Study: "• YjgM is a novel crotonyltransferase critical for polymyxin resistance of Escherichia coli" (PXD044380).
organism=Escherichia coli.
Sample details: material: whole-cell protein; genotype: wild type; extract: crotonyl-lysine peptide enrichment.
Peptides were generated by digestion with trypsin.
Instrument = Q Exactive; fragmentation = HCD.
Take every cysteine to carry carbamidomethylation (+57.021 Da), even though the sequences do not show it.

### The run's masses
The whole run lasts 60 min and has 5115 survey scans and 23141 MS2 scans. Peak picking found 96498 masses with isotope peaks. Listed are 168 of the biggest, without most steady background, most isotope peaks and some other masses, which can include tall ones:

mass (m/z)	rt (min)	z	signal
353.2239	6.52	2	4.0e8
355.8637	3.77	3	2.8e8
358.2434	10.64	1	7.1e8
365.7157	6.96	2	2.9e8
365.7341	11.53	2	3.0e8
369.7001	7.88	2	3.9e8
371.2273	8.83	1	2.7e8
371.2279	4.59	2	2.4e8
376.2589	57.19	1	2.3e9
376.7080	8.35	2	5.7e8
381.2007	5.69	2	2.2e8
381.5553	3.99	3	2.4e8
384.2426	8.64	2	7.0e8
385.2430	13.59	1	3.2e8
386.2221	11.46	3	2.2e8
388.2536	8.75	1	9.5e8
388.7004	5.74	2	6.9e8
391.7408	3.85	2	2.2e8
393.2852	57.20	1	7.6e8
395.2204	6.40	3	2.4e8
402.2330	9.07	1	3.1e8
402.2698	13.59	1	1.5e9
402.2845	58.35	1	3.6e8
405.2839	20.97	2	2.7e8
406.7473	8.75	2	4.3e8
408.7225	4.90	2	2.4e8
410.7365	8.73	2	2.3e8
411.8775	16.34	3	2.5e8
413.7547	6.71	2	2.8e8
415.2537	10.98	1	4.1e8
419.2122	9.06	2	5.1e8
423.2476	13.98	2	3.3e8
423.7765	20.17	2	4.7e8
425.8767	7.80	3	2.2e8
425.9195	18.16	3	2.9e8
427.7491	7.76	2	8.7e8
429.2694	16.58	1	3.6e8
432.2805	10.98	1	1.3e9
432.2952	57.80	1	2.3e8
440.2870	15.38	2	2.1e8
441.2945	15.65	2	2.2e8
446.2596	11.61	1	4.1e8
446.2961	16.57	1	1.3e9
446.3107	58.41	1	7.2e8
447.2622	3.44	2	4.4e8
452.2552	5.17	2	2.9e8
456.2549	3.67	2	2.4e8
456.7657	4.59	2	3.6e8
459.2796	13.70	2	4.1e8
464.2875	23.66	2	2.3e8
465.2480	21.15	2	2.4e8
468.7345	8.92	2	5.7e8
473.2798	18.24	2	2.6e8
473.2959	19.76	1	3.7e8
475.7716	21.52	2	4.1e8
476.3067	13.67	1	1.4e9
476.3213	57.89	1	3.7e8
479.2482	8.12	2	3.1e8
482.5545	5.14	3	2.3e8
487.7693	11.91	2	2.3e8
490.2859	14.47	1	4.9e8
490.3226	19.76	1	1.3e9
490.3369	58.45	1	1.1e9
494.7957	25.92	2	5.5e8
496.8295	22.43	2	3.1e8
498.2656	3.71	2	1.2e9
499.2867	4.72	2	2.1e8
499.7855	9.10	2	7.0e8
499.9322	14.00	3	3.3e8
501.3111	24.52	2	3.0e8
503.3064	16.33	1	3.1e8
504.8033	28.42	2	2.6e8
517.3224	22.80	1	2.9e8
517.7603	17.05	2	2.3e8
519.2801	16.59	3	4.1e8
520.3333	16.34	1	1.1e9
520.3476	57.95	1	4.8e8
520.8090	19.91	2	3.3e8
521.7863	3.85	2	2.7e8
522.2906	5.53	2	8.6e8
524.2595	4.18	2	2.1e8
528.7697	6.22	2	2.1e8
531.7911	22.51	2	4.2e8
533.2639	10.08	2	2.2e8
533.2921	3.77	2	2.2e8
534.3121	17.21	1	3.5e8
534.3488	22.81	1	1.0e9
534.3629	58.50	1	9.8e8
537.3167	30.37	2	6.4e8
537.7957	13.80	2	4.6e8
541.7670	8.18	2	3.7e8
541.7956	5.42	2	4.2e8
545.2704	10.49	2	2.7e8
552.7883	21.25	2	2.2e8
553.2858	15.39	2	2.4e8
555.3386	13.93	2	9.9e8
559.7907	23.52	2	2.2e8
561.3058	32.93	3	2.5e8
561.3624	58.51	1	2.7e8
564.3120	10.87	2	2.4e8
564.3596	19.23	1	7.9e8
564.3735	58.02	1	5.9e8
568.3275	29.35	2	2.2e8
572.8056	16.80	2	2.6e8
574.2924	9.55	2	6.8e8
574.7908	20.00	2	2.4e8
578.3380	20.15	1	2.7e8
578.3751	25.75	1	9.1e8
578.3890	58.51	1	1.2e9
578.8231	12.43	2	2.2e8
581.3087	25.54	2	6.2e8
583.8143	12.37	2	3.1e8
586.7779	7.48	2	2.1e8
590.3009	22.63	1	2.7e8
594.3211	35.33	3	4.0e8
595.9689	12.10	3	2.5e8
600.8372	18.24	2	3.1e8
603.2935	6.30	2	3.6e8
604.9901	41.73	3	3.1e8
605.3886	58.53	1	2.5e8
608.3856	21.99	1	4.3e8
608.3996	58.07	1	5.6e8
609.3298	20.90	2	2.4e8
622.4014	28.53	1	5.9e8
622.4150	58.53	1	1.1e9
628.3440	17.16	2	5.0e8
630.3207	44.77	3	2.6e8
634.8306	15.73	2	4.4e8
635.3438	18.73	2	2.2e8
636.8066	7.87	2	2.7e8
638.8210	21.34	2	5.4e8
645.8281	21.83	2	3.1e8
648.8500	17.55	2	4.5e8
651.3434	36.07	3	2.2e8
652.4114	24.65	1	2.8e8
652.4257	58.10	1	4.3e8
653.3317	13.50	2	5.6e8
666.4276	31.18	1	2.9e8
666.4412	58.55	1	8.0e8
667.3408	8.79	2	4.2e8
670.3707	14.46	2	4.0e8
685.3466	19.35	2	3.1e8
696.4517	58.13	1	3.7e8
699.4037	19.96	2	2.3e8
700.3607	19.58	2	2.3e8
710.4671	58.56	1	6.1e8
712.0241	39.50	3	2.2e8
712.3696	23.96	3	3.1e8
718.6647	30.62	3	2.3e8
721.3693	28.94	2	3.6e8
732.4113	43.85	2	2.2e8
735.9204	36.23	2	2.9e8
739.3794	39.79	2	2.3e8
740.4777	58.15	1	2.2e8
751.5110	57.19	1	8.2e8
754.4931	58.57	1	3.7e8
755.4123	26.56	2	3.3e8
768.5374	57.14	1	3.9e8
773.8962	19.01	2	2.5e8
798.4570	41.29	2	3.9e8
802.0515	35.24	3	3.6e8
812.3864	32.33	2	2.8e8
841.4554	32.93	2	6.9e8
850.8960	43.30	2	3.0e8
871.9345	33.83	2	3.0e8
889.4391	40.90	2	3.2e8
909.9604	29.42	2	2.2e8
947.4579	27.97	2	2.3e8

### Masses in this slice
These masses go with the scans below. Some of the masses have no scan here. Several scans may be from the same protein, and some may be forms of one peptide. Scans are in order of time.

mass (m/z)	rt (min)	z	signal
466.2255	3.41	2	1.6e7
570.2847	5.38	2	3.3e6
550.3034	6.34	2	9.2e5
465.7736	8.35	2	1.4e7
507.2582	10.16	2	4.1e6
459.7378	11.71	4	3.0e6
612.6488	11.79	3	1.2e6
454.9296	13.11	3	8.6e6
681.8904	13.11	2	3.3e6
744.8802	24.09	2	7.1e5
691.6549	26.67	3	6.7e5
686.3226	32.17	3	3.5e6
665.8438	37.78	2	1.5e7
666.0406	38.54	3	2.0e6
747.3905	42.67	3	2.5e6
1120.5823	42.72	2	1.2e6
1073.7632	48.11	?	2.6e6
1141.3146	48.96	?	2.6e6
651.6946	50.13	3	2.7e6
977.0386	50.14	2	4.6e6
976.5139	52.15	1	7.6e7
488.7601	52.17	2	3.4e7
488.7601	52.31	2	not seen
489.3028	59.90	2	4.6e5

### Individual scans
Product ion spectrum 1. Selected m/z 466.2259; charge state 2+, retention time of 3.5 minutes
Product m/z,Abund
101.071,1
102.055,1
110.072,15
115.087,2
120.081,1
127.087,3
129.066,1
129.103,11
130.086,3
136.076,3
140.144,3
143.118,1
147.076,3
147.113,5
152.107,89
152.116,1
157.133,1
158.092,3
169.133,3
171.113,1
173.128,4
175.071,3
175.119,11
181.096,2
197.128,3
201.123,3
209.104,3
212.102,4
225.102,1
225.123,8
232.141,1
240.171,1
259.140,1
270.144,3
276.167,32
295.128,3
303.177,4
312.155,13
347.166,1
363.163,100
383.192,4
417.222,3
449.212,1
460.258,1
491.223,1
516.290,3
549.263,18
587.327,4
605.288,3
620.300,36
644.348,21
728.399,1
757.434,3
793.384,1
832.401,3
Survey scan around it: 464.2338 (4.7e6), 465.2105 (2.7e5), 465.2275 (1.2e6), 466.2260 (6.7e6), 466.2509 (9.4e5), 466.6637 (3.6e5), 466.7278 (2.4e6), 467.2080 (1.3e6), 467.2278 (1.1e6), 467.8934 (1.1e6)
Best hit: DK[Crotonyl]AGTDTR
Probability correct: 0.98
Also possible: none found
Source protein: Exoribonuclease 2 (rnb, Q8X7D6)
Explained peaks: 158.092 y(1)-NH3+ | 175.119 y(1)+ | 259.140 y(2)-NH3+ | 276.167 y(2)+ | 295.128 b(2)-NH3+ | 312.155 b(2)+ | 383.192 b(3)+ | 549.263 y(5)+ | 620.300 y(6)+

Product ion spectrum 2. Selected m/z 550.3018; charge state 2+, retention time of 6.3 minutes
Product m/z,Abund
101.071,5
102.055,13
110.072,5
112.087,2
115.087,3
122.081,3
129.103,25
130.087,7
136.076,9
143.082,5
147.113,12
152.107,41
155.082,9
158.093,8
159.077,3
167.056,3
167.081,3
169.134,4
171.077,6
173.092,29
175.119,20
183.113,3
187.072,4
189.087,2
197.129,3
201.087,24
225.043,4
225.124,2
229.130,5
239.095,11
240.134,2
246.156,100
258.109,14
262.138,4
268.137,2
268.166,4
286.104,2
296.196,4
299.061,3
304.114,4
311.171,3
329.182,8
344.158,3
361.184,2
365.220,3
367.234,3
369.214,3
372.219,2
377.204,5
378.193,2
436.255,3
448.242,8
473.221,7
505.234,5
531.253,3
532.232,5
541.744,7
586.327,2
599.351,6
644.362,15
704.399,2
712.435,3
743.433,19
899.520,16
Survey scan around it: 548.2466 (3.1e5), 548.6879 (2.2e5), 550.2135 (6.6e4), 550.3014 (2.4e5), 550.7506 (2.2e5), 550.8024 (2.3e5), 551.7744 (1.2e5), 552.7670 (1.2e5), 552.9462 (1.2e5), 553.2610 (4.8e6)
Best hit: AEGVVK[Crotonyl]ATEK
Probability correct: 0.99
Also possible: none found
Source protein: Exoribonuclease 2 (rnb, Q8X7D6)
Explained peaks: 102.055 immonium E | 129.103 y(1)-H2O+ | 130.087 y(1)-NH3+ | 147.113 y(1)+ | 173.092 a(2)+ | 201.087 b(2)+ | 258.109 b(3)+ | 367.234 int. VK[Crotonyl]A | 369.214 int. K[Crotonyl]AT | 372.219 y(6)++ | 377.204 y(3)+ | 448.242 y(4)+ | 644.362 y(5)+ | 743.433 y(6)+ | 899.520 y(8)+

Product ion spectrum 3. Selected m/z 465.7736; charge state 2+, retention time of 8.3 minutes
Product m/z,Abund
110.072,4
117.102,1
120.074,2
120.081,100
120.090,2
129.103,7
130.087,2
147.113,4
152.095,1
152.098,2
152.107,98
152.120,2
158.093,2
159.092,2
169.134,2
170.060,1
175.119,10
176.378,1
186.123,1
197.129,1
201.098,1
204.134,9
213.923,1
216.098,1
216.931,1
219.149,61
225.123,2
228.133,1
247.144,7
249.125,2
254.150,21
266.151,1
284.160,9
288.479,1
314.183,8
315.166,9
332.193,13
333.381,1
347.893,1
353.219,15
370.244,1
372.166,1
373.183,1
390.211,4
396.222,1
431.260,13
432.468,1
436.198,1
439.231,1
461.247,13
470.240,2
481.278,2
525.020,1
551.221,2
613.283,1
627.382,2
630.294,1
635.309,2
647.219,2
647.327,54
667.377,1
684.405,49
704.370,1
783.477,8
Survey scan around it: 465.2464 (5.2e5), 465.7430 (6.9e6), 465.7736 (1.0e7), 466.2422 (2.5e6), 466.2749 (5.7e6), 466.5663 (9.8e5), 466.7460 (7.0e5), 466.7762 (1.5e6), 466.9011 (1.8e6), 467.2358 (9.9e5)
Best hit: FVGK[Crotonyl]VQGK
Probability correct: 0.99
Also possible: none found
Source protein: Exoribonuclease 2 (rnb, Q8X7D6)
Explained peaks: 120.081 immonium F | 129.103 y(1)-H2O+ | 130.087 y(1)-NH3+ | 147.113 y(1)+ | 186.123 y(2)-H2O+ | 204.134 y(2)+ | 219.149 a(2)+ | 228.133 int. VQ | 247.144 b(2)+ | 254.150 int. GK[Crotonyl] | 314.183 y(3)-H2O+ | 315.166 y(3)-NH3+ | 332.193 y(3)+ | 353.219 int. VGK[Crotonyl] | 431.260 y(4)+ | 481.278 int. GK[Crotonyl]VQ | 627.382 y(5)+ | 667.377 y(6)-NH3+ | 684.405 y(6)+ | 783.477 y(7)+

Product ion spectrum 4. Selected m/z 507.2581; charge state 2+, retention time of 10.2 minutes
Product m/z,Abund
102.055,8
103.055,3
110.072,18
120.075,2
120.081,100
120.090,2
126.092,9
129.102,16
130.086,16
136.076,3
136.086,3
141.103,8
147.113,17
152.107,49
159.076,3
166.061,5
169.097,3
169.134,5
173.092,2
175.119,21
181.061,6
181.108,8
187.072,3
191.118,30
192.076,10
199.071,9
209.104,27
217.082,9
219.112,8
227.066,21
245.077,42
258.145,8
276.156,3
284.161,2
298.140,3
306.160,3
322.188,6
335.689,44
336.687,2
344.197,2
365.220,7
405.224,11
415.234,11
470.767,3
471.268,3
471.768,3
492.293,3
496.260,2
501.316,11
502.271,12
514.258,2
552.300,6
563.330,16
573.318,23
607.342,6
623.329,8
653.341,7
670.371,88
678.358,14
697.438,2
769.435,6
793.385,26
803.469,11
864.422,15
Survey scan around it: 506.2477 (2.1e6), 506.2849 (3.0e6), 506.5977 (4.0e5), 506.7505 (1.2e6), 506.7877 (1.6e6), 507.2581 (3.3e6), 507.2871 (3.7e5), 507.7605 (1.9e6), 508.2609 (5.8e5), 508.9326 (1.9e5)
Best hit: EDVPAK[Crotonyl]MR
Probability correct: 0.99
Also possible: none found
Source protein: Glycerol dehydrogenase (gldA, P0A9S5)
Explained peaks: 102.055 a(1)+ | 175.119 y(1)+ | 217.082 a(2)+ | 227.066 b(2)-H2O+ | 245.077 b(2)+ | 306.160 y(2)+ | 335.689 y(5)++ | 365.220 int. PAK[Crotonyl] | 496.260 int. PAK[Crotonyl]M | 573.318 y(4)+ | 653.341 y(5)-NH3+ | 670.371 y(5)+ | 769.435 y(6)+

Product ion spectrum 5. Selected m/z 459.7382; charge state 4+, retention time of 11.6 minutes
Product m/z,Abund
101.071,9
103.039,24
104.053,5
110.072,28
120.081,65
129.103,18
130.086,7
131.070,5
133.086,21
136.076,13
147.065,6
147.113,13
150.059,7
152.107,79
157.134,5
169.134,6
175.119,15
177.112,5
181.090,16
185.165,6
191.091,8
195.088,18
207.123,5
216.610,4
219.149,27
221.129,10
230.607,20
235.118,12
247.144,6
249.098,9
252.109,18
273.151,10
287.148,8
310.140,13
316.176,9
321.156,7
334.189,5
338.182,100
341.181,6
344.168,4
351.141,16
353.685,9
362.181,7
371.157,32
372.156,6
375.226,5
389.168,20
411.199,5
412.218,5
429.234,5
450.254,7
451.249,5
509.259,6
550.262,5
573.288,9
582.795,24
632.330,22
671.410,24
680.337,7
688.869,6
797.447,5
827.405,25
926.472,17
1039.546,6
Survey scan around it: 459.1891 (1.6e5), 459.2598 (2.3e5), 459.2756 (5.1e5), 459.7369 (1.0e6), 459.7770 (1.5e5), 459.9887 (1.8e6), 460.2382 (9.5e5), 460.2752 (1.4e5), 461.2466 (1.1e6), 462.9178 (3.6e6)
Best hit: HNHALVFK[Crotonyl]DRPDYR
Probability correct: 0.99
Also possible: none found
Source protein: Exoribonuclease 2 (rnb, Q8X7D6)
Explained peaks: 110.072 immonium H | 120.081 immonium F | 136.076 immonium Y | 175.119 y(1)+ | 195.088 b(3)++ | 219.149 int. VF-CO | 230.607 b(4)++ | 247.144 int. VF | 252.109 b(2)+ | 287.148 b(5)++ | 321.156 y(2)-NH3+ | 338.182 y(2)+ | 353.685 y(5)++ | 371.157 b(3)-H2O+ | 389.168 b(3)+ | 411.199 y(6)++ | 509.259 y(7)++ | 550.262 y(4)+ | 573.288 b(5)+ | 582.795 y(8)++ | 632.330 y(9)++ | 688.869 y(10)++

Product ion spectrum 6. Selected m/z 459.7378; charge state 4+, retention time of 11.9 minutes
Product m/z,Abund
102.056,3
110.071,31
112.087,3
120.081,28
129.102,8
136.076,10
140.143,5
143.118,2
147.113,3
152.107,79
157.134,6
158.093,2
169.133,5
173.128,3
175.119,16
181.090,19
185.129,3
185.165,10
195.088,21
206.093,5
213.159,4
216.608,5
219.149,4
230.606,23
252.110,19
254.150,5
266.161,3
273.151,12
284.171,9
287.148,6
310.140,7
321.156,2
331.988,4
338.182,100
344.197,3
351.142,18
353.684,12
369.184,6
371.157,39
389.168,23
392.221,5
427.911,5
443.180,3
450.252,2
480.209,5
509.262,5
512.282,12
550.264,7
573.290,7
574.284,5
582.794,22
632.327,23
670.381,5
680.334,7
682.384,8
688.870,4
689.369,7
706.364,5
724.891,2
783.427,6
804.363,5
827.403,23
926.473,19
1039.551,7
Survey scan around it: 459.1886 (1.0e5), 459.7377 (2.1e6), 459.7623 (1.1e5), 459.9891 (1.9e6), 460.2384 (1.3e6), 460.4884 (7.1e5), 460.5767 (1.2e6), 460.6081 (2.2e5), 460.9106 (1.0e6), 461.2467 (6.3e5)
The same precursor as scan 5 and at about the same time. The peaks in common include that scan's y(1)+, y(2)+, y(4)+, y(5)++, y(7)++, y(8)++, y(9)++ and y(10)++.
Best hit: HNHALVFK[Crotonyl]DRPDYR
Probability correct: 0.99
Also possible: none found
Source protein: Exoribonuclease 2 (rnb, Q8X7D6)
Explained peaks: 110.071 immonium H | 112.087 immonium R-NH3 | 120.081 immonium F | 136.076 immonium Y | 157.134 int. AL-CO | 158.093 y(1)-NH3+ | 175.119 y(1)+ | 185.129 int. AL | 185.165 int. LV-CO | 195.088 b(3)++ | 213.159 int. LV | 230.606 b(4)++ | 252.110 b(2)+ | 287.148 b(5)++ | 321.156 y(2)-NH3+ | 338.182 y(2)+ | 344.197 int. FK[Crotonyl] | 353.684 y(5)++ | 371.157 b(3)-H2O+ | 389.168 b(3)+ | 443.180 b(4)-NH3+ | 509.262 y(7)++ | 550.264 y(4)+ | 573.290 b(5)+ | 574.284 y(8)-NH3++ | 582.794 y(8)++ | 632.327 y(9)++ | 688.870 y(10)++ | 706.364 y(5)+ | 804.363 y(6)-NH3+

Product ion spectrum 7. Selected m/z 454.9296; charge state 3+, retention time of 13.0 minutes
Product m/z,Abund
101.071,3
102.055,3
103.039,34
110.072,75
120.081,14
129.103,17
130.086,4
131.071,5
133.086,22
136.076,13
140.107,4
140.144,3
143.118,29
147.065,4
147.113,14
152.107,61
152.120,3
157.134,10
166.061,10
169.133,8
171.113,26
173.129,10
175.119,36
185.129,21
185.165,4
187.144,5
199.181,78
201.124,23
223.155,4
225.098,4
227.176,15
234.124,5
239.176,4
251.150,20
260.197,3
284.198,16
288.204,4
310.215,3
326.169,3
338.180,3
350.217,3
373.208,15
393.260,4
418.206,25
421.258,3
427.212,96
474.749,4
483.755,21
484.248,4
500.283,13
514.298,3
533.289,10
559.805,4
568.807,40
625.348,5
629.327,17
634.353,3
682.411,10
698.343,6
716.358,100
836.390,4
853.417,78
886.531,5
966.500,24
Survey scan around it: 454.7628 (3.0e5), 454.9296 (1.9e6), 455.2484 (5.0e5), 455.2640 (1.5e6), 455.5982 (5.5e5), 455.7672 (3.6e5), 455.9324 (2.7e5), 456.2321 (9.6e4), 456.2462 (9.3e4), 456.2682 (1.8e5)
Best hit: IIAVIHSEK[Crotonyl]ER
Probability correct: 0.99
Also possible: none found
Source protein: Exoribonuclease 2 (rnb, Q8X7D6)
Explained peaks: 102.055 immonium E | 110.072 immonium H | 143.118 int. AV-CO | 157.134 int. IA-CO | 171.113 int. AV | 175.119 y(1)+ | 185.129 int. IA | 199.181 a(2)+ | 223.155 int. IH-CO | 225.098 int. HS | 227.176 b(2)+ | 251.150 int. IH | 284.198 int. IAV | 326.169 int. EK[Crotonyl] | 338.180 int. IHS | 350.217 int. VIH | 418.206 y(6)-H2O++ | 421.258 int. AVIH | 427.212 y(6)++ | 474.749 y(7)-H2O++ | 483.755 y(7)++ | 500.283 y(3)+ | 533.289 y(8)++ | 559.805 y(9)-H2O++ | 568.807 y(9)++ | 625.348 y(10)++ | 629.327 y(4)+ | 698.343 y(5)-H2O+ | 716.358 y(5)+ | 836.390 y(6)-NH3+ | 853.417 y(6)+ | 966.500 y(7)+

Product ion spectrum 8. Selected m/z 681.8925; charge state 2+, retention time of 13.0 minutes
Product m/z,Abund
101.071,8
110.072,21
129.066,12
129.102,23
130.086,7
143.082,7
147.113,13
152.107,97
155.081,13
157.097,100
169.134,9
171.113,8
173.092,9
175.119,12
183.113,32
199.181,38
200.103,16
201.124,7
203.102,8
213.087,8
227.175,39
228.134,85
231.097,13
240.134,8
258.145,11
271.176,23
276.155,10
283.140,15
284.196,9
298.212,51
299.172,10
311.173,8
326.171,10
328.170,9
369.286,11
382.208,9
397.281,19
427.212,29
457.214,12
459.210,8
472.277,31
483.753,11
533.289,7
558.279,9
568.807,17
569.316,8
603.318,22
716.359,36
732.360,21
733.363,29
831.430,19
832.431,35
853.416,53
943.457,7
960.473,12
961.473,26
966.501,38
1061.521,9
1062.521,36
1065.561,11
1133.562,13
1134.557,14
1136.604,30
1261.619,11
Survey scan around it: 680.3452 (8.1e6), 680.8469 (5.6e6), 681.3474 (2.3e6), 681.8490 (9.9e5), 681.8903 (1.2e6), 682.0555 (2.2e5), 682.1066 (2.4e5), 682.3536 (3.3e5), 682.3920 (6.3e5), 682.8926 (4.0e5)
The same neutral mass as scan 7, in a different charge state and at about the same time. Recurring here: scan 7's y(1)+, y(5)+, y(6)+, y(6)++, y(7)+, y(7)++, y(8)++ and y(9)++.
Best hit: IIAVIHSEK[Crotonyl]ER
Probability correct: 0.99
Also possible: none found
Source protein: Exoribonuclease 2 (rnb, Q8X7D6)
Explained peaks: 110.072 immonium H | 175.119 y(1)+ | 199.181 a(2)+ | 227.175 b(2)+ | 284.196 int. IAV | 298.212 b(3)+ | 369.286 a(4)+ | 397.281 b(4)+ | 427.212 y(6)++ | 483.753 y(7)++ | 533.289 y(8)++ | 568.807 y(9)++ | 716.359 y(5)+ | 853.416 y(6)+ | 966.501 y(7)+ | 1065.561 y(8)+ | 1136.604 y(9)+

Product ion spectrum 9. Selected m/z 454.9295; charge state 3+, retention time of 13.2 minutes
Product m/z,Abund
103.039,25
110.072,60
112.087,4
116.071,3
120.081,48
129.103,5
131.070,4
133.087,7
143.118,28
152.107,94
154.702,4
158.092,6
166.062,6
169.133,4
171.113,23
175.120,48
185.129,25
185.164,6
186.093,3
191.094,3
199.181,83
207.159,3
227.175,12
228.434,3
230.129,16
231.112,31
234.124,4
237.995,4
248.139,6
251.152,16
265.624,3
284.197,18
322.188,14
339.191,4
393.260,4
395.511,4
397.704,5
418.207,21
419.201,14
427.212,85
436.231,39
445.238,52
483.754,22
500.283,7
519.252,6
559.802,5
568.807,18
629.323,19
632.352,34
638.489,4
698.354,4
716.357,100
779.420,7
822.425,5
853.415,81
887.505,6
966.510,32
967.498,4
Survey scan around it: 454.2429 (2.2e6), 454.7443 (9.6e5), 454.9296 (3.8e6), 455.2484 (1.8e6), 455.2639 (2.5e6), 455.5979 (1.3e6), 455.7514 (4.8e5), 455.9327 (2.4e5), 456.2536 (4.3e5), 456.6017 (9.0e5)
The same precursor as scan 7 and at about the same time. The peaks in common include that scan's y(3)+, y(4)+, y(5)+, y(6)+, y(6)++, y(7)+, y(7)++ and y(9)++.
Best hit: IIAVIHSEK[Crotonyl]ER
Probability correct: 0.99
Also possible: none found
Source protein: Exoribonuclease 2 (rnb, Q8X7D6)
Explained peaks: 110.072 immonium H | 112.087 immonium R-NH3 | 143.118 int. AV-CO | 158.092 y(1)-NH3+ | 171.113 int. AV | 175.120 y(1)+ | 185.129 int. IA | 199.181 a(2)+ | 227.175 b(2)+ | 251.152 int. IH | 284.197 int. IAV | 418.207 y(6)-H2O++ | 427.212 y(6)++ | 483.754 y(7)++ | 500.283 y(3)+ | 559.802 y(9)-H2O++ | 568.807 y(9)++ | 629.323 y(4)+ | 698.354 y(5)-H2O+ | 716.357 y(5)+ | 853.415 y(6)+ | 966.510 y(7)+

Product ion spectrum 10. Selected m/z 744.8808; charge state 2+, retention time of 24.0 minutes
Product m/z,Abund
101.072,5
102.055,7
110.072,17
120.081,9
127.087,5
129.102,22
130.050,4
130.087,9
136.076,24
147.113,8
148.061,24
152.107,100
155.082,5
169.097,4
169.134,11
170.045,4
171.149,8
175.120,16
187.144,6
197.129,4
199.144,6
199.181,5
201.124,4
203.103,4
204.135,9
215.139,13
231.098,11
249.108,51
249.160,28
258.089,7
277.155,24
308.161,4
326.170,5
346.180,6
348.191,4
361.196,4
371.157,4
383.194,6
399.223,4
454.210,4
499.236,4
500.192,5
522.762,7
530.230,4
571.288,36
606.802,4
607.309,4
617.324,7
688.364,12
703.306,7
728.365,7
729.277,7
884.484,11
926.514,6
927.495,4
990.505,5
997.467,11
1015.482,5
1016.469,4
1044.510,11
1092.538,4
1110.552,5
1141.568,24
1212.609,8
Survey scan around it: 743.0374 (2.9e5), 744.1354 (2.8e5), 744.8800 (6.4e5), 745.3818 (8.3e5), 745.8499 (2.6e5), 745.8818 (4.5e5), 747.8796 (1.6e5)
Best hit: IYAPCK[Crotonyl]AEELAR
Probability correct: 0.99
Also possible: none found
Source protein: 23S rRNA (guanine(745)-N(1))-methyltransferase (rlmA, P36999)
Explained peaks: 102.055 immonium E | 136.076 immonium Y | 175.120 y(1)+ | 249.160 a(2)+ | 277.155 b(2)+ | 348.191 b(3)+ | 454.210 int. PCK[Crotonyl] | 522.762 y(8)++ | 571.288 y(9)++ | 606.802 y(10)++ | 607.309 y(10)++ M+1 | 617.324 y(5)+ | 688.364 y(6)+ | 884.484 y(7)+ | 1044.510 y(8)+ | 1141.568 y(9)+ | 1212.609 y(10)+

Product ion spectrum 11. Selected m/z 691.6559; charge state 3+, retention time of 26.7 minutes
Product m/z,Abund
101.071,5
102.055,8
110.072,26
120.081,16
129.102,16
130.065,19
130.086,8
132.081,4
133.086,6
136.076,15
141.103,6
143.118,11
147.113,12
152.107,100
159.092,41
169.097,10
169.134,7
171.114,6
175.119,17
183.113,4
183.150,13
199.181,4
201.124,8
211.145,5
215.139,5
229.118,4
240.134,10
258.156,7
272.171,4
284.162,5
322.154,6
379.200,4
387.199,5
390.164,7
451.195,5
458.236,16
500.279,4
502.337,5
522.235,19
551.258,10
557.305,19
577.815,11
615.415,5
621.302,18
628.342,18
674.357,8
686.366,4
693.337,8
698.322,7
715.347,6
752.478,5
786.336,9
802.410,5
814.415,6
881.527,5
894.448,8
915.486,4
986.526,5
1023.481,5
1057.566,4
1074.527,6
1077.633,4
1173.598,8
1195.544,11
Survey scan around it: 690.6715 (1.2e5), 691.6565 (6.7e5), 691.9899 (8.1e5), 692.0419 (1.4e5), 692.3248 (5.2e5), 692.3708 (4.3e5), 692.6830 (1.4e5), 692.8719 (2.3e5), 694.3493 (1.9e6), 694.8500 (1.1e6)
Best hit: GLNHEFK[Crotonyl]EGDWAVAEM[Oxidation]R
Probability correct: 0.99
Also possible: none found
Source protein: Exoribonuclease 2 (rnb, Q8X7D6)
Explained peaks: 102.055 immonium E | 110.072 immonium H | 120.081 immonium F | 143.118 a(2)+ | 159.092 immonium W | 171.114 b(2)+ | 175.119 y(1)+ | 258.156 y(2)-CH4SO+ | 322.154 y(2)+ | 387.199 y(3)-CH4SO+ | 451.195 y(3)+ | 458.236 y(4)-CH4SO+ | 522.235 y(4)+ | 551.258 b(5)+ | 557.305 y(5)-CH4SO+ | 621.302 y(5)+ | 628.342 y(6)-CH4SO+ | 698.322 b(6)+ | 894.448 b(7)+ | 1023.481 b(8)+ | 1195.544 b(10)+

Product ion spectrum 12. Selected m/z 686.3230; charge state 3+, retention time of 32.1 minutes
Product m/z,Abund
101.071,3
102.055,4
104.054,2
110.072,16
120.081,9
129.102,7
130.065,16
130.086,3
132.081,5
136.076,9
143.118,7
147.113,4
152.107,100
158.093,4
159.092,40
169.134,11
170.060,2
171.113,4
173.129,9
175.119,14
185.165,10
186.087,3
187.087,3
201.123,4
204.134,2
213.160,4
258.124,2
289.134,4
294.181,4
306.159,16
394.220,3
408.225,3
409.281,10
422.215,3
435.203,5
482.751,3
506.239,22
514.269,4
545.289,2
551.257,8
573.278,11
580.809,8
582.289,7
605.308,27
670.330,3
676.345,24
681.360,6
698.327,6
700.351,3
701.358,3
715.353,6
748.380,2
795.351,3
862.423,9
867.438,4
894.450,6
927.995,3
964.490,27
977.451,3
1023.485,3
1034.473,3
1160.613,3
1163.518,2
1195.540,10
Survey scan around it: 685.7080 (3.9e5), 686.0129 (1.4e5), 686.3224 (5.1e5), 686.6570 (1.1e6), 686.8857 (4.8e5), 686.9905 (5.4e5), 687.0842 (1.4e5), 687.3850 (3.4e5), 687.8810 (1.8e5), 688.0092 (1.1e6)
Relative to scan 11, this peptide measures about 16.00 Da lighter. Recurring here: that scan's b(2)+, b(5)+, b(6)+, b(7)+, b(8)+, b(10)+ and y(1)+. Shifted by that mass: scan 11's y(2)+ to 306.159, y(3)+ to 435.203, y(4)+ to 506.239, y(5)+ to 605.308.
Best hit: GLNHEFK[Crotonyl]EGDWAVAEMR
Probability correct: 0.99
Also possible: none found
Source protein: Exoribonuclease 2 (rnb, Q8X7D6)
Explained peaks: 102.055 immonium E | 104.054 immonium M | 110.072 immonium H | 120.081 immonium F | 143.118 a(2)+ | 158.093 y(1)-NH3+ | 159.092 immonium W | 171.113 b(2)+ | 175.119 y(1)+ | 258.124 int. WA | 289.134 y(2)-NH3+ | 306.159 y(2)+ | 394.220 a(4)+ | 422.215 b(4)+ | 435.203 y(3)+ | 506.239 y(4)+ | 551.257 b(5)+ | 605.308 y(5)+ | 670.330 a(6)+ | 676.345 y(6)+ | 698.327 b(6)+ | 862.423 y(7)+ | 894.450 b(7)+ | 977.451 y(8)+ | 1023.485 b(8)+ | 1034.473 y(9)+ | 1163.518 y(10)+ | 1195.540 b(10)+

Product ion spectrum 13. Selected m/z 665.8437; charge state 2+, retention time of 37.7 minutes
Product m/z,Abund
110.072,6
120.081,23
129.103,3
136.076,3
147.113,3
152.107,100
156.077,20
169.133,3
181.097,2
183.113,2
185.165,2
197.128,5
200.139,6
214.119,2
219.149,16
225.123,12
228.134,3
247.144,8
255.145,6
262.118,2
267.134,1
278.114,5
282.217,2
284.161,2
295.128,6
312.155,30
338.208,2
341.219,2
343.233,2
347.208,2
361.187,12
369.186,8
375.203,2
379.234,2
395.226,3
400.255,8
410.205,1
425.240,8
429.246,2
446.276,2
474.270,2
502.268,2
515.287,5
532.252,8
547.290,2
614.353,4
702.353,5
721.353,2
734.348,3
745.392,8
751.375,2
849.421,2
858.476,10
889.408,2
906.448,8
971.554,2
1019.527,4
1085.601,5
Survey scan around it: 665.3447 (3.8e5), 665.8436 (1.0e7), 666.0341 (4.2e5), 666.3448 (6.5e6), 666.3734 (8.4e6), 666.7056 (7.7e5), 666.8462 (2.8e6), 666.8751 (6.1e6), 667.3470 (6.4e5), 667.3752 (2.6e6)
Best hit: DK[Crotonyl]LGFGIYNVH
Probability correct: 0.90
Also possible: none found
Source protein: Exoribonuclease 2 (rnb, Q8X7D6)
Explained peaks: 110.072 immonium H | 120.081 immonium F | 136.076 immonium Y | 156.077 y(1)+ | 255.145 y(2)+ | 262.118 int. GFG | 284.161 a(2)+ | 295.128 b(2)-NH3+ | 312.155 b(2)+ | 369.186 y(3)+ | 375.203 int. LGFG | 425.240 b(3)+ | 532.252 y(4)+ | 702.353 y(6)+ | 849.421 y(7)+ | 889.408 y(8)-NH3+ | 906.448 y(8)+ | 1019.527 y(9)+

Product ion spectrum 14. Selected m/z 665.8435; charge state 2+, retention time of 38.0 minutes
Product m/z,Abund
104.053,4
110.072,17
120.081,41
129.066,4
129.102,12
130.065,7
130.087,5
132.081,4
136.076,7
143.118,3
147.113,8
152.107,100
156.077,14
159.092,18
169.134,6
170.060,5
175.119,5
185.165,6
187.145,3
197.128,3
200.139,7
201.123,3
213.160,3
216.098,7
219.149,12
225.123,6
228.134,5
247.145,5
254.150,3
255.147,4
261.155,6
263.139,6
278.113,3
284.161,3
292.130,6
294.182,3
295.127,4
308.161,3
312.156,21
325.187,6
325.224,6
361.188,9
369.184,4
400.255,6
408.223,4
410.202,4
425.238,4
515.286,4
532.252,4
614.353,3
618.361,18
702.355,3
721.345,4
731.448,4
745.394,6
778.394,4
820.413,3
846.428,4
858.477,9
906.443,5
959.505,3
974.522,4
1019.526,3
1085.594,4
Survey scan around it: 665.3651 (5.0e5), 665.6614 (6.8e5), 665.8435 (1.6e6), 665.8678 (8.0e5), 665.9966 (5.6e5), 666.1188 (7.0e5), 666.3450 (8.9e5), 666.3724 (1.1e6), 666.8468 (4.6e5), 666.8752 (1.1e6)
The same precursor as scan 13 and at about the same time. The peaks in common include scan 13's b(3)+, y(1)+, y(2)+, y(3)+, y(4)+, y(6)+, y(8)+ and y(9)+.
Best hit: DK[Crotonyl]LGFGIYNVH
Probability correct: 0.90
Also possible: none found
Source protein: Exoribonuclease 2 (rnb, Q8X7D6)
Explained peaks: 110.072 immonium H | 120.081 immonium F | 136.076 immonium Y | 156.077 y(1)+ | 255.147 y(2)+ | 284.161 a(2)+ | 295.127 b(2)-NH3+ | 312.156 b(2)+ | 369.184 y(3)+ | 425.238 b(3)+ | 532.252 y(4)+ | 702.355 y(6)+ | 906.443 y(8)+ | 1019.526 y(9)+

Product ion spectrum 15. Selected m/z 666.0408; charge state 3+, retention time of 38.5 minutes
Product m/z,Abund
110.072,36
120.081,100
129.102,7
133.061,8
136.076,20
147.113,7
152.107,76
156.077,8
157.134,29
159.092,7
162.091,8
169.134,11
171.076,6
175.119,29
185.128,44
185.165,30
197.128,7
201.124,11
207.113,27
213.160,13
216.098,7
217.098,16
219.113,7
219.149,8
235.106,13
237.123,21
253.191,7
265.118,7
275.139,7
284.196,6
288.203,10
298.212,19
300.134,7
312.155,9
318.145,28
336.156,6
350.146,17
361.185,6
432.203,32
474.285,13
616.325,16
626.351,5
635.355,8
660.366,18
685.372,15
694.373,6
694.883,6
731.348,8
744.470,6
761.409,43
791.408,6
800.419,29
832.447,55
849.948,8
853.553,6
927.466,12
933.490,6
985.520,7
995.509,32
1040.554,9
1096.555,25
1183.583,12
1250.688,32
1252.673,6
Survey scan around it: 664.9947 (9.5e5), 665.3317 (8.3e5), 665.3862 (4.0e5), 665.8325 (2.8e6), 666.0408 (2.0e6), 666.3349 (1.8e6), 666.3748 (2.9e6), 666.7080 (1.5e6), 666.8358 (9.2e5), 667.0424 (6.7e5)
Best hit: LAIVPDHPLLK[Crotonyl]DAIPCR
Probability correct: 0.99
Also possible: none found
Source protein: Exoribonuclease 2 (rnb, Q8X7D6)
Explained peaks: 110.072 immonium H | 157.134 a(2)+ | 175.119 y(1)+ | 185.128 b(2)+ | 284.196 int. AIV | 298.212 b(3)+ | 312.155 int. VPD | 350.146 int. PDH | 432.203 y(3)+ | 616.325 y(5)+ | 660.366 parent-NH3+++ | 685.372 y(11)-H2O++ | 694.373 y(11)++ | 731.348 y(6)+ | 791.408 y(13)-H2O++ | 800.419 y(13)++ | 849.948 y(14)++ | 927.466 y(7)+ | 933.490 y(16)-NH3++ | 1040.554 y(8)+ | 1250.688 y(10)+
Likely also present: FSTYATWWIR, charge 2, m/z 665.83; its peaks: 235.106 b(2)+ | 288.203 y(2)+ | 336.156 b(3)+ | 474.285 y(3)+ | 761.409 y(5)+ | 832.447 y(6)+ | 995.509 y(7)+ | 1096.555 y(8)+ | 1183.583 y(9)+

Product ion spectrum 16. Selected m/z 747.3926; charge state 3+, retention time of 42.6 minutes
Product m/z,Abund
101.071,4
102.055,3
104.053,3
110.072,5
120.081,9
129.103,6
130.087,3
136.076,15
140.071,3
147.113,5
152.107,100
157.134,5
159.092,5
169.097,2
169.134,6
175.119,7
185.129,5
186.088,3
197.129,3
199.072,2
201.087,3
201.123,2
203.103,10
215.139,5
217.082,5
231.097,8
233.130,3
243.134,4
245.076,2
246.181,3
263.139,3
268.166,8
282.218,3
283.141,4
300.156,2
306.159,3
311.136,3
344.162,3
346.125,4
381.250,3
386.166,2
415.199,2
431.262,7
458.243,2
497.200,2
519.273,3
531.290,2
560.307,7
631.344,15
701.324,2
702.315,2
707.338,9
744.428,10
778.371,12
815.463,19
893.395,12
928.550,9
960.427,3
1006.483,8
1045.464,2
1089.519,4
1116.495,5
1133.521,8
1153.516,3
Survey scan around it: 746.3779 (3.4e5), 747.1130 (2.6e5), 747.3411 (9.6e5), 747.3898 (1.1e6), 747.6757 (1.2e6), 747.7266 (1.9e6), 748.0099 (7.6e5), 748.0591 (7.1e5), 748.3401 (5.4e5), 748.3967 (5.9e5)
Best hit: LEGWSESGAQAK[Crotonyl]IAIAEGQVK
Probability correct: 0.99
Also possible: none found
Source protein: Putative RNA-binding protein YbcJ (ybcJ, P0AAS7)
Explained peaks: 101.071 immonium Q | 102.055 immonium E | 129.103 y(1)-H2O+ | 130.087 y(1)-NH3+ | 147.113 y(1)+ | 159.092 immonium W | 215.139 a(2)+ | 243.134 b(2)+ | 246.181 y(2)+ | 300.156 b(3)+ | 381.250 int. AK[Crotonyl]I | 386.166 int. AEGQ | 431.262 y(4)+ | 560.307 y(5)+ | 631.344 y(6)+ | 702.315 b(6)+ | 744.428 y(7)+ | 815.463 y(8)+ | 928.550 y(9)+ | 1045.464 b(10)+ | 1116.495 b(11)+

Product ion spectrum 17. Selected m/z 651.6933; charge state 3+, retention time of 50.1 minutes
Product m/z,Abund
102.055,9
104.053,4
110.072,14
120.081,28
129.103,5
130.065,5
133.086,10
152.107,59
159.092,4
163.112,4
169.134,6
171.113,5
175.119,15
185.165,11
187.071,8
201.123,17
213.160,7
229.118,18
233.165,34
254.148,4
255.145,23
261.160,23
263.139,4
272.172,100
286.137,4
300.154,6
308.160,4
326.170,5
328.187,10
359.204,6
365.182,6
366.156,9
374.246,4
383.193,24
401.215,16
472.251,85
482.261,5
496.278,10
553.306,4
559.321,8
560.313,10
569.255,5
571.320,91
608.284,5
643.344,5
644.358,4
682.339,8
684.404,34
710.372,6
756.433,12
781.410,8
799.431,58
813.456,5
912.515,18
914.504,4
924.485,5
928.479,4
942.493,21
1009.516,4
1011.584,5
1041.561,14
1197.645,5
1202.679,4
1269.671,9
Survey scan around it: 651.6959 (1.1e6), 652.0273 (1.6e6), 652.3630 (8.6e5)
Best hit: FILGEK[Crotonyl]GEVLDIVAEPR
Probability correct: 0.99
Also possible: none found
Source protein: Exoribonuclease 2 (rnb, Q8X7D6)
Explained peaks: 102.055 immonium E | 120.081 immonium F | 171.113 int. LG | 175.119 y(1)+ | 185.165 int. VL-CO | 187.071 int. GE | 201.123 int. EV-CO | 213.160 int. VL | 229.118 int. EV | 233.165 a(2)+ | 254.148 int. K[Crotonyl]G | 255.145 y(2)-NH3+ | 261.160 b(2)+ | 272.172 y(2)+ | 300.154 int. LGE | 308.160 int. EK[Crotonyl]-H2O | 326.170 int. EK[Crotonyl] | 328.187 int. VLD | 365.182 int. GEK[Crotonyl]-H2O | 374.246 b(3)+ | 383.193 int. GEK[Crotonyl] | 401.215 y(3)+ | 472.251 y(4)+ | 482.261 int. K[Crotonyl]GEV | 496.278 int. LGEK[Crotonyl] | 553.306 y(5)-H2O+ | 560.313 b(5)+ | 571.320 y(5)+ | 684.404 y(6)+ | 756.433 b(6)+ | 799.431 y(7)+ | 813.456 b(7)+ | 912.515 y(8)+ | 914.504 a(8)+ | 924.485 b(8)-H2O+ | 942.493 b(8)+ | 1011.584 y(9)+ | 1041.561 b(9)+ | 1197.645 y(11)+ | 1269.671 b(11)+

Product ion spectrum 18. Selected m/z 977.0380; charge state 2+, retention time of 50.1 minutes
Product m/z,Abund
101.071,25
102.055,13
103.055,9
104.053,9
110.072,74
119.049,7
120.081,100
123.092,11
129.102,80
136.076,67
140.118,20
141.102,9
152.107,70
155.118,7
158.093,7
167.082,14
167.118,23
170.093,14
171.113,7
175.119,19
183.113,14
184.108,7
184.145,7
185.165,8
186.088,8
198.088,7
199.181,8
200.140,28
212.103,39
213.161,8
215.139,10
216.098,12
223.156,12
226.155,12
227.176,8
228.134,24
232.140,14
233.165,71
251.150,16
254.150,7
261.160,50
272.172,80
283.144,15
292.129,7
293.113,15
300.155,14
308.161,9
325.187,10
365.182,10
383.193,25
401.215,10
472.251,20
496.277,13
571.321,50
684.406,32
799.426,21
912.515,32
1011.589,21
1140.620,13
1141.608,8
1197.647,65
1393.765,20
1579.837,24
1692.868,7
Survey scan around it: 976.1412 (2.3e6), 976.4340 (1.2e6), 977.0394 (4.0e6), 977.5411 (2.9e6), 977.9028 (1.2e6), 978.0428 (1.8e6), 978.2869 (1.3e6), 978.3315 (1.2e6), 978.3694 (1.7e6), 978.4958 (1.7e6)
Same neutral mass as scan 17, at another charge and at about the same time. The peaks in common include that scan's y(3)+, y(4)+, y(5)+, y(6)+, y(7)+, y(8)+, y(9)+ and y(11)+.
Best hit: FILGEK[Crotonyl]GEVLDIVAEPR
Probability correct: 0.99
Also possible: none found
Source protein: Exoribonuclease 2 (rnb, Q8X7D6)
Explained peaks: 102.055 immonium E | 120.081 immonium F | 158.093 y(1)-NH3+ | 171.113 int. LG | 175.119 y(1)+ | 185.165 int. VL-CO | 199.181 int. IL-CO | 213.161 int. VL | 226.155 int. K[Crotonyl]G-CO | 227.176 int. IL | 233.165 a(2)+ | 254.150 int. K[Crotonyl]G | 261.160 b(2)+ | 272.172 y(2)+ | 300.155 int. LGE | 365.182 int. GEK[Crotonyl]-H2O | 383.193 int. GEK[Crotonyl] | 401.215 y(3)+ | 472.251 y(4)+ | 496.277 int. LGEK[Crotonyl] | 571.321 y(5)+ | 684.406 y(6)+ | 799.426 y(7)+ | 912.515 y(8)+ | 1011.589 y(9)+ | 1140.620 y(10)+ | 1197.647 y(11)+ | 1393.765 y(12)+ | 1579.837 y(14)+

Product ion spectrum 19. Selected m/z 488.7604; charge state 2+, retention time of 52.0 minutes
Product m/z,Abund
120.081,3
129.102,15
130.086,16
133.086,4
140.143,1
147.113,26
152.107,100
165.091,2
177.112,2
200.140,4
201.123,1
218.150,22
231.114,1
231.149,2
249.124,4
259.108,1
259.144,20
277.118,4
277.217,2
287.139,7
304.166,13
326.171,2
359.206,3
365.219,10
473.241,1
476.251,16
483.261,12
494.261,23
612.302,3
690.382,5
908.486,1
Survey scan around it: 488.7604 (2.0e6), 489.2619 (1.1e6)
Best hit: QSAK[Crotonyl]EFAK
Probability correct: 0.99
Also possible: none found
Source protein: Protein TraC (traC, P18004)
Explained peaks: 120.081 immonium F | 129.102 y(1)-H2O+ | 130.086 y(1)-NH3+ | 147.113 y(1)+ | 200.140 y(2)-H2O+ | 201.123 y(2)-NH3+ | 218.150 y(2)+ | 249.124 int. EF-CO | 259.108 int. EF-H2O | 277.118 int. EF | 287.139 b(3)+ | 326.171 int. K[Crotonyl]E | 365.219 y(3)+ | 473.241 int. K[Crotonyl]EF | 476.251 y(4)-H2O+ | 483.261 b(4)+ | 494.261 y(4)+ | 612.302 b(5)+ | 690.382 y(5)+

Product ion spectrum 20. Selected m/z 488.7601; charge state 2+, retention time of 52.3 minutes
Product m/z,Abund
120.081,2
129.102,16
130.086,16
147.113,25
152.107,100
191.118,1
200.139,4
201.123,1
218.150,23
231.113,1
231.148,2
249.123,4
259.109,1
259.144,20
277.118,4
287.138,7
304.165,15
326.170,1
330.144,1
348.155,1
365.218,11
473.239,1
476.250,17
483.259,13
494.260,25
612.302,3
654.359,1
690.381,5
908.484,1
The same precursor as scan 19 and at about the same time. Recurring here: scan 19's b(3)+, b(4)+, b(5)+, y(1)+, y(2)+, y(3)+, y(4)+ and y(5)+.
Best hit: QSAK[Crotonyl]EFAK
Probability correct: 0.99
Also possible: none found
Source protein: Protein TraC (traC, P18004)
Explained peaks: 120.081 immonium F | 129.102 y(1)-H2O+ | 130.086 y(1)-NH3+ | 147.113 y(1)+ | 200.139 y(2)-H2O+ | 201.123 y(2)-NH3+ | 218.150 y(2)+ | 249.123 int. EF-CO | 259.109 int. EF-H2O | 277.118 int. EF | 287.138 b(3)+ | 326.170 int. K[Crotonyl]E | 330.144 int. EFA-H2O | 348.155 int. EFA | 365.218 y(3)+ | 473.239 int. K[Crotonyl]EF | 476.250 y(4)-H2O+ | 483.259 b(4)+ | 494.260 y(4)+ | 612.302 b(5)+ | 690.381 y(5)+

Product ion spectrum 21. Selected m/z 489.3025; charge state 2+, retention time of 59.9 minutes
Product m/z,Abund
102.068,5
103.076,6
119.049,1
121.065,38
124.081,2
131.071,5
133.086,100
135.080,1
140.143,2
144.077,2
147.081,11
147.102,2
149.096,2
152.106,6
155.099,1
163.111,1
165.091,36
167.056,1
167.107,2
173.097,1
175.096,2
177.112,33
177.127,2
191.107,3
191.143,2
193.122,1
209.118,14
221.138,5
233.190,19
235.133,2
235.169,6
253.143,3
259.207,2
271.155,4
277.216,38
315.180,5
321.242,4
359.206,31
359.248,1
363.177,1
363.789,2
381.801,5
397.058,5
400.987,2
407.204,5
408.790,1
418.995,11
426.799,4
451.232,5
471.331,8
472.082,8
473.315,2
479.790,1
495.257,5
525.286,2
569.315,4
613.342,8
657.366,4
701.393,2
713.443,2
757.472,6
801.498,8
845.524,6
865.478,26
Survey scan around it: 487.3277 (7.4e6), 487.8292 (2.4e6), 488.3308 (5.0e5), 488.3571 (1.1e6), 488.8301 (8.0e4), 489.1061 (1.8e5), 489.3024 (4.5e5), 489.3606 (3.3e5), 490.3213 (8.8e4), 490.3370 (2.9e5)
Best hit: unknown

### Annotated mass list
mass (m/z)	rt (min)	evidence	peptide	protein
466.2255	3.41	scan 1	DK[Crotonyl]AGTDTR	rnb
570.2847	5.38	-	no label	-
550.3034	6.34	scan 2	AEGVVK[Crotonyl]ATEK	rnb
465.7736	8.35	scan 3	FVGK[Crotonyl]VQGK	rnb
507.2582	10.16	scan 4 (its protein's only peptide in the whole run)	EDVPAK[Crotonyl]MR	gldA (rests on one peptide)
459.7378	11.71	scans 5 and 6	HNHALVFK[Crotonyl]DRPDYR	rnb
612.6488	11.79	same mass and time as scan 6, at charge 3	HNHALVFK[Crotonyl]DRPDYR	rnb
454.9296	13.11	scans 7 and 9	IIAVIHSEK[Crotonyl]ER	rnb
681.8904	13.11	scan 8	IIAVIHSEK[Crotonyl]ER	rnb
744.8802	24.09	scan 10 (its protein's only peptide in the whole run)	IYAPCK[Crotonyl]AEELAR	rlmA (rests on one peptide)
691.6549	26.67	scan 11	GLNHEFK[Crotonyl]EGDWAVAEM[Oxidation]R	rnb
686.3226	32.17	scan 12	GLNHEFK[Crotonyl]EGDWAVAEMR	rnb
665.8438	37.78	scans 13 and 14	DK[Crotonyl]LGFGIYNVH	rnb
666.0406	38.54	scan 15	LAIVPDHPLLK[Crotonyl]DAIPCR	rnb
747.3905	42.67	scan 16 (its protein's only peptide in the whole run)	LEGWSESGAQAK[Crotonyl]IAIAEGQVK	ybcJ (rests on one peptide)
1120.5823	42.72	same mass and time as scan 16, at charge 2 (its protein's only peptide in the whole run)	LEGWSESGAQAK[Crotonyl]IAIAEGQVK	ybcJ (rests on one peptide)
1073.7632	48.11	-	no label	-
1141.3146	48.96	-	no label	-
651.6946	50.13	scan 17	FILGEK[Crotonyl]GEVLDIVAEPR	rnb
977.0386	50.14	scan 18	FILGEK[Crotonyl]GEVLDIVAEPR	rnb
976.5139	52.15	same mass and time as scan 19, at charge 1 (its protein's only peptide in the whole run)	QSAK[Crotonyl]EFAK	traC (rests on one peptide)
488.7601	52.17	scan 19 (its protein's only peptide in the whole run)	QSAK[Crotonyl]EFAK	traC (rests on one peptide)
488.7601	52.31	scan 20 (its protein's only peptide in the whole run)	QSAK[Crotonyl]EFAK	traC (rests on one peptide)
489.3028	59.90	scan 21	no label	-

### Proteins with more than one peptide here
- Scans 1, 2, 3, 5, 6, 7, 8, 9, 11, 12, 13, 14, 15, 17 and 18: 9 peptides of Exoribonuclease 2 (rnb, Q8X7D6). These scans cover residues 22-31, 60-70, 86-93, 97-113, 117-133, 352-382, 406-416 and 556-563 of its 644 residues.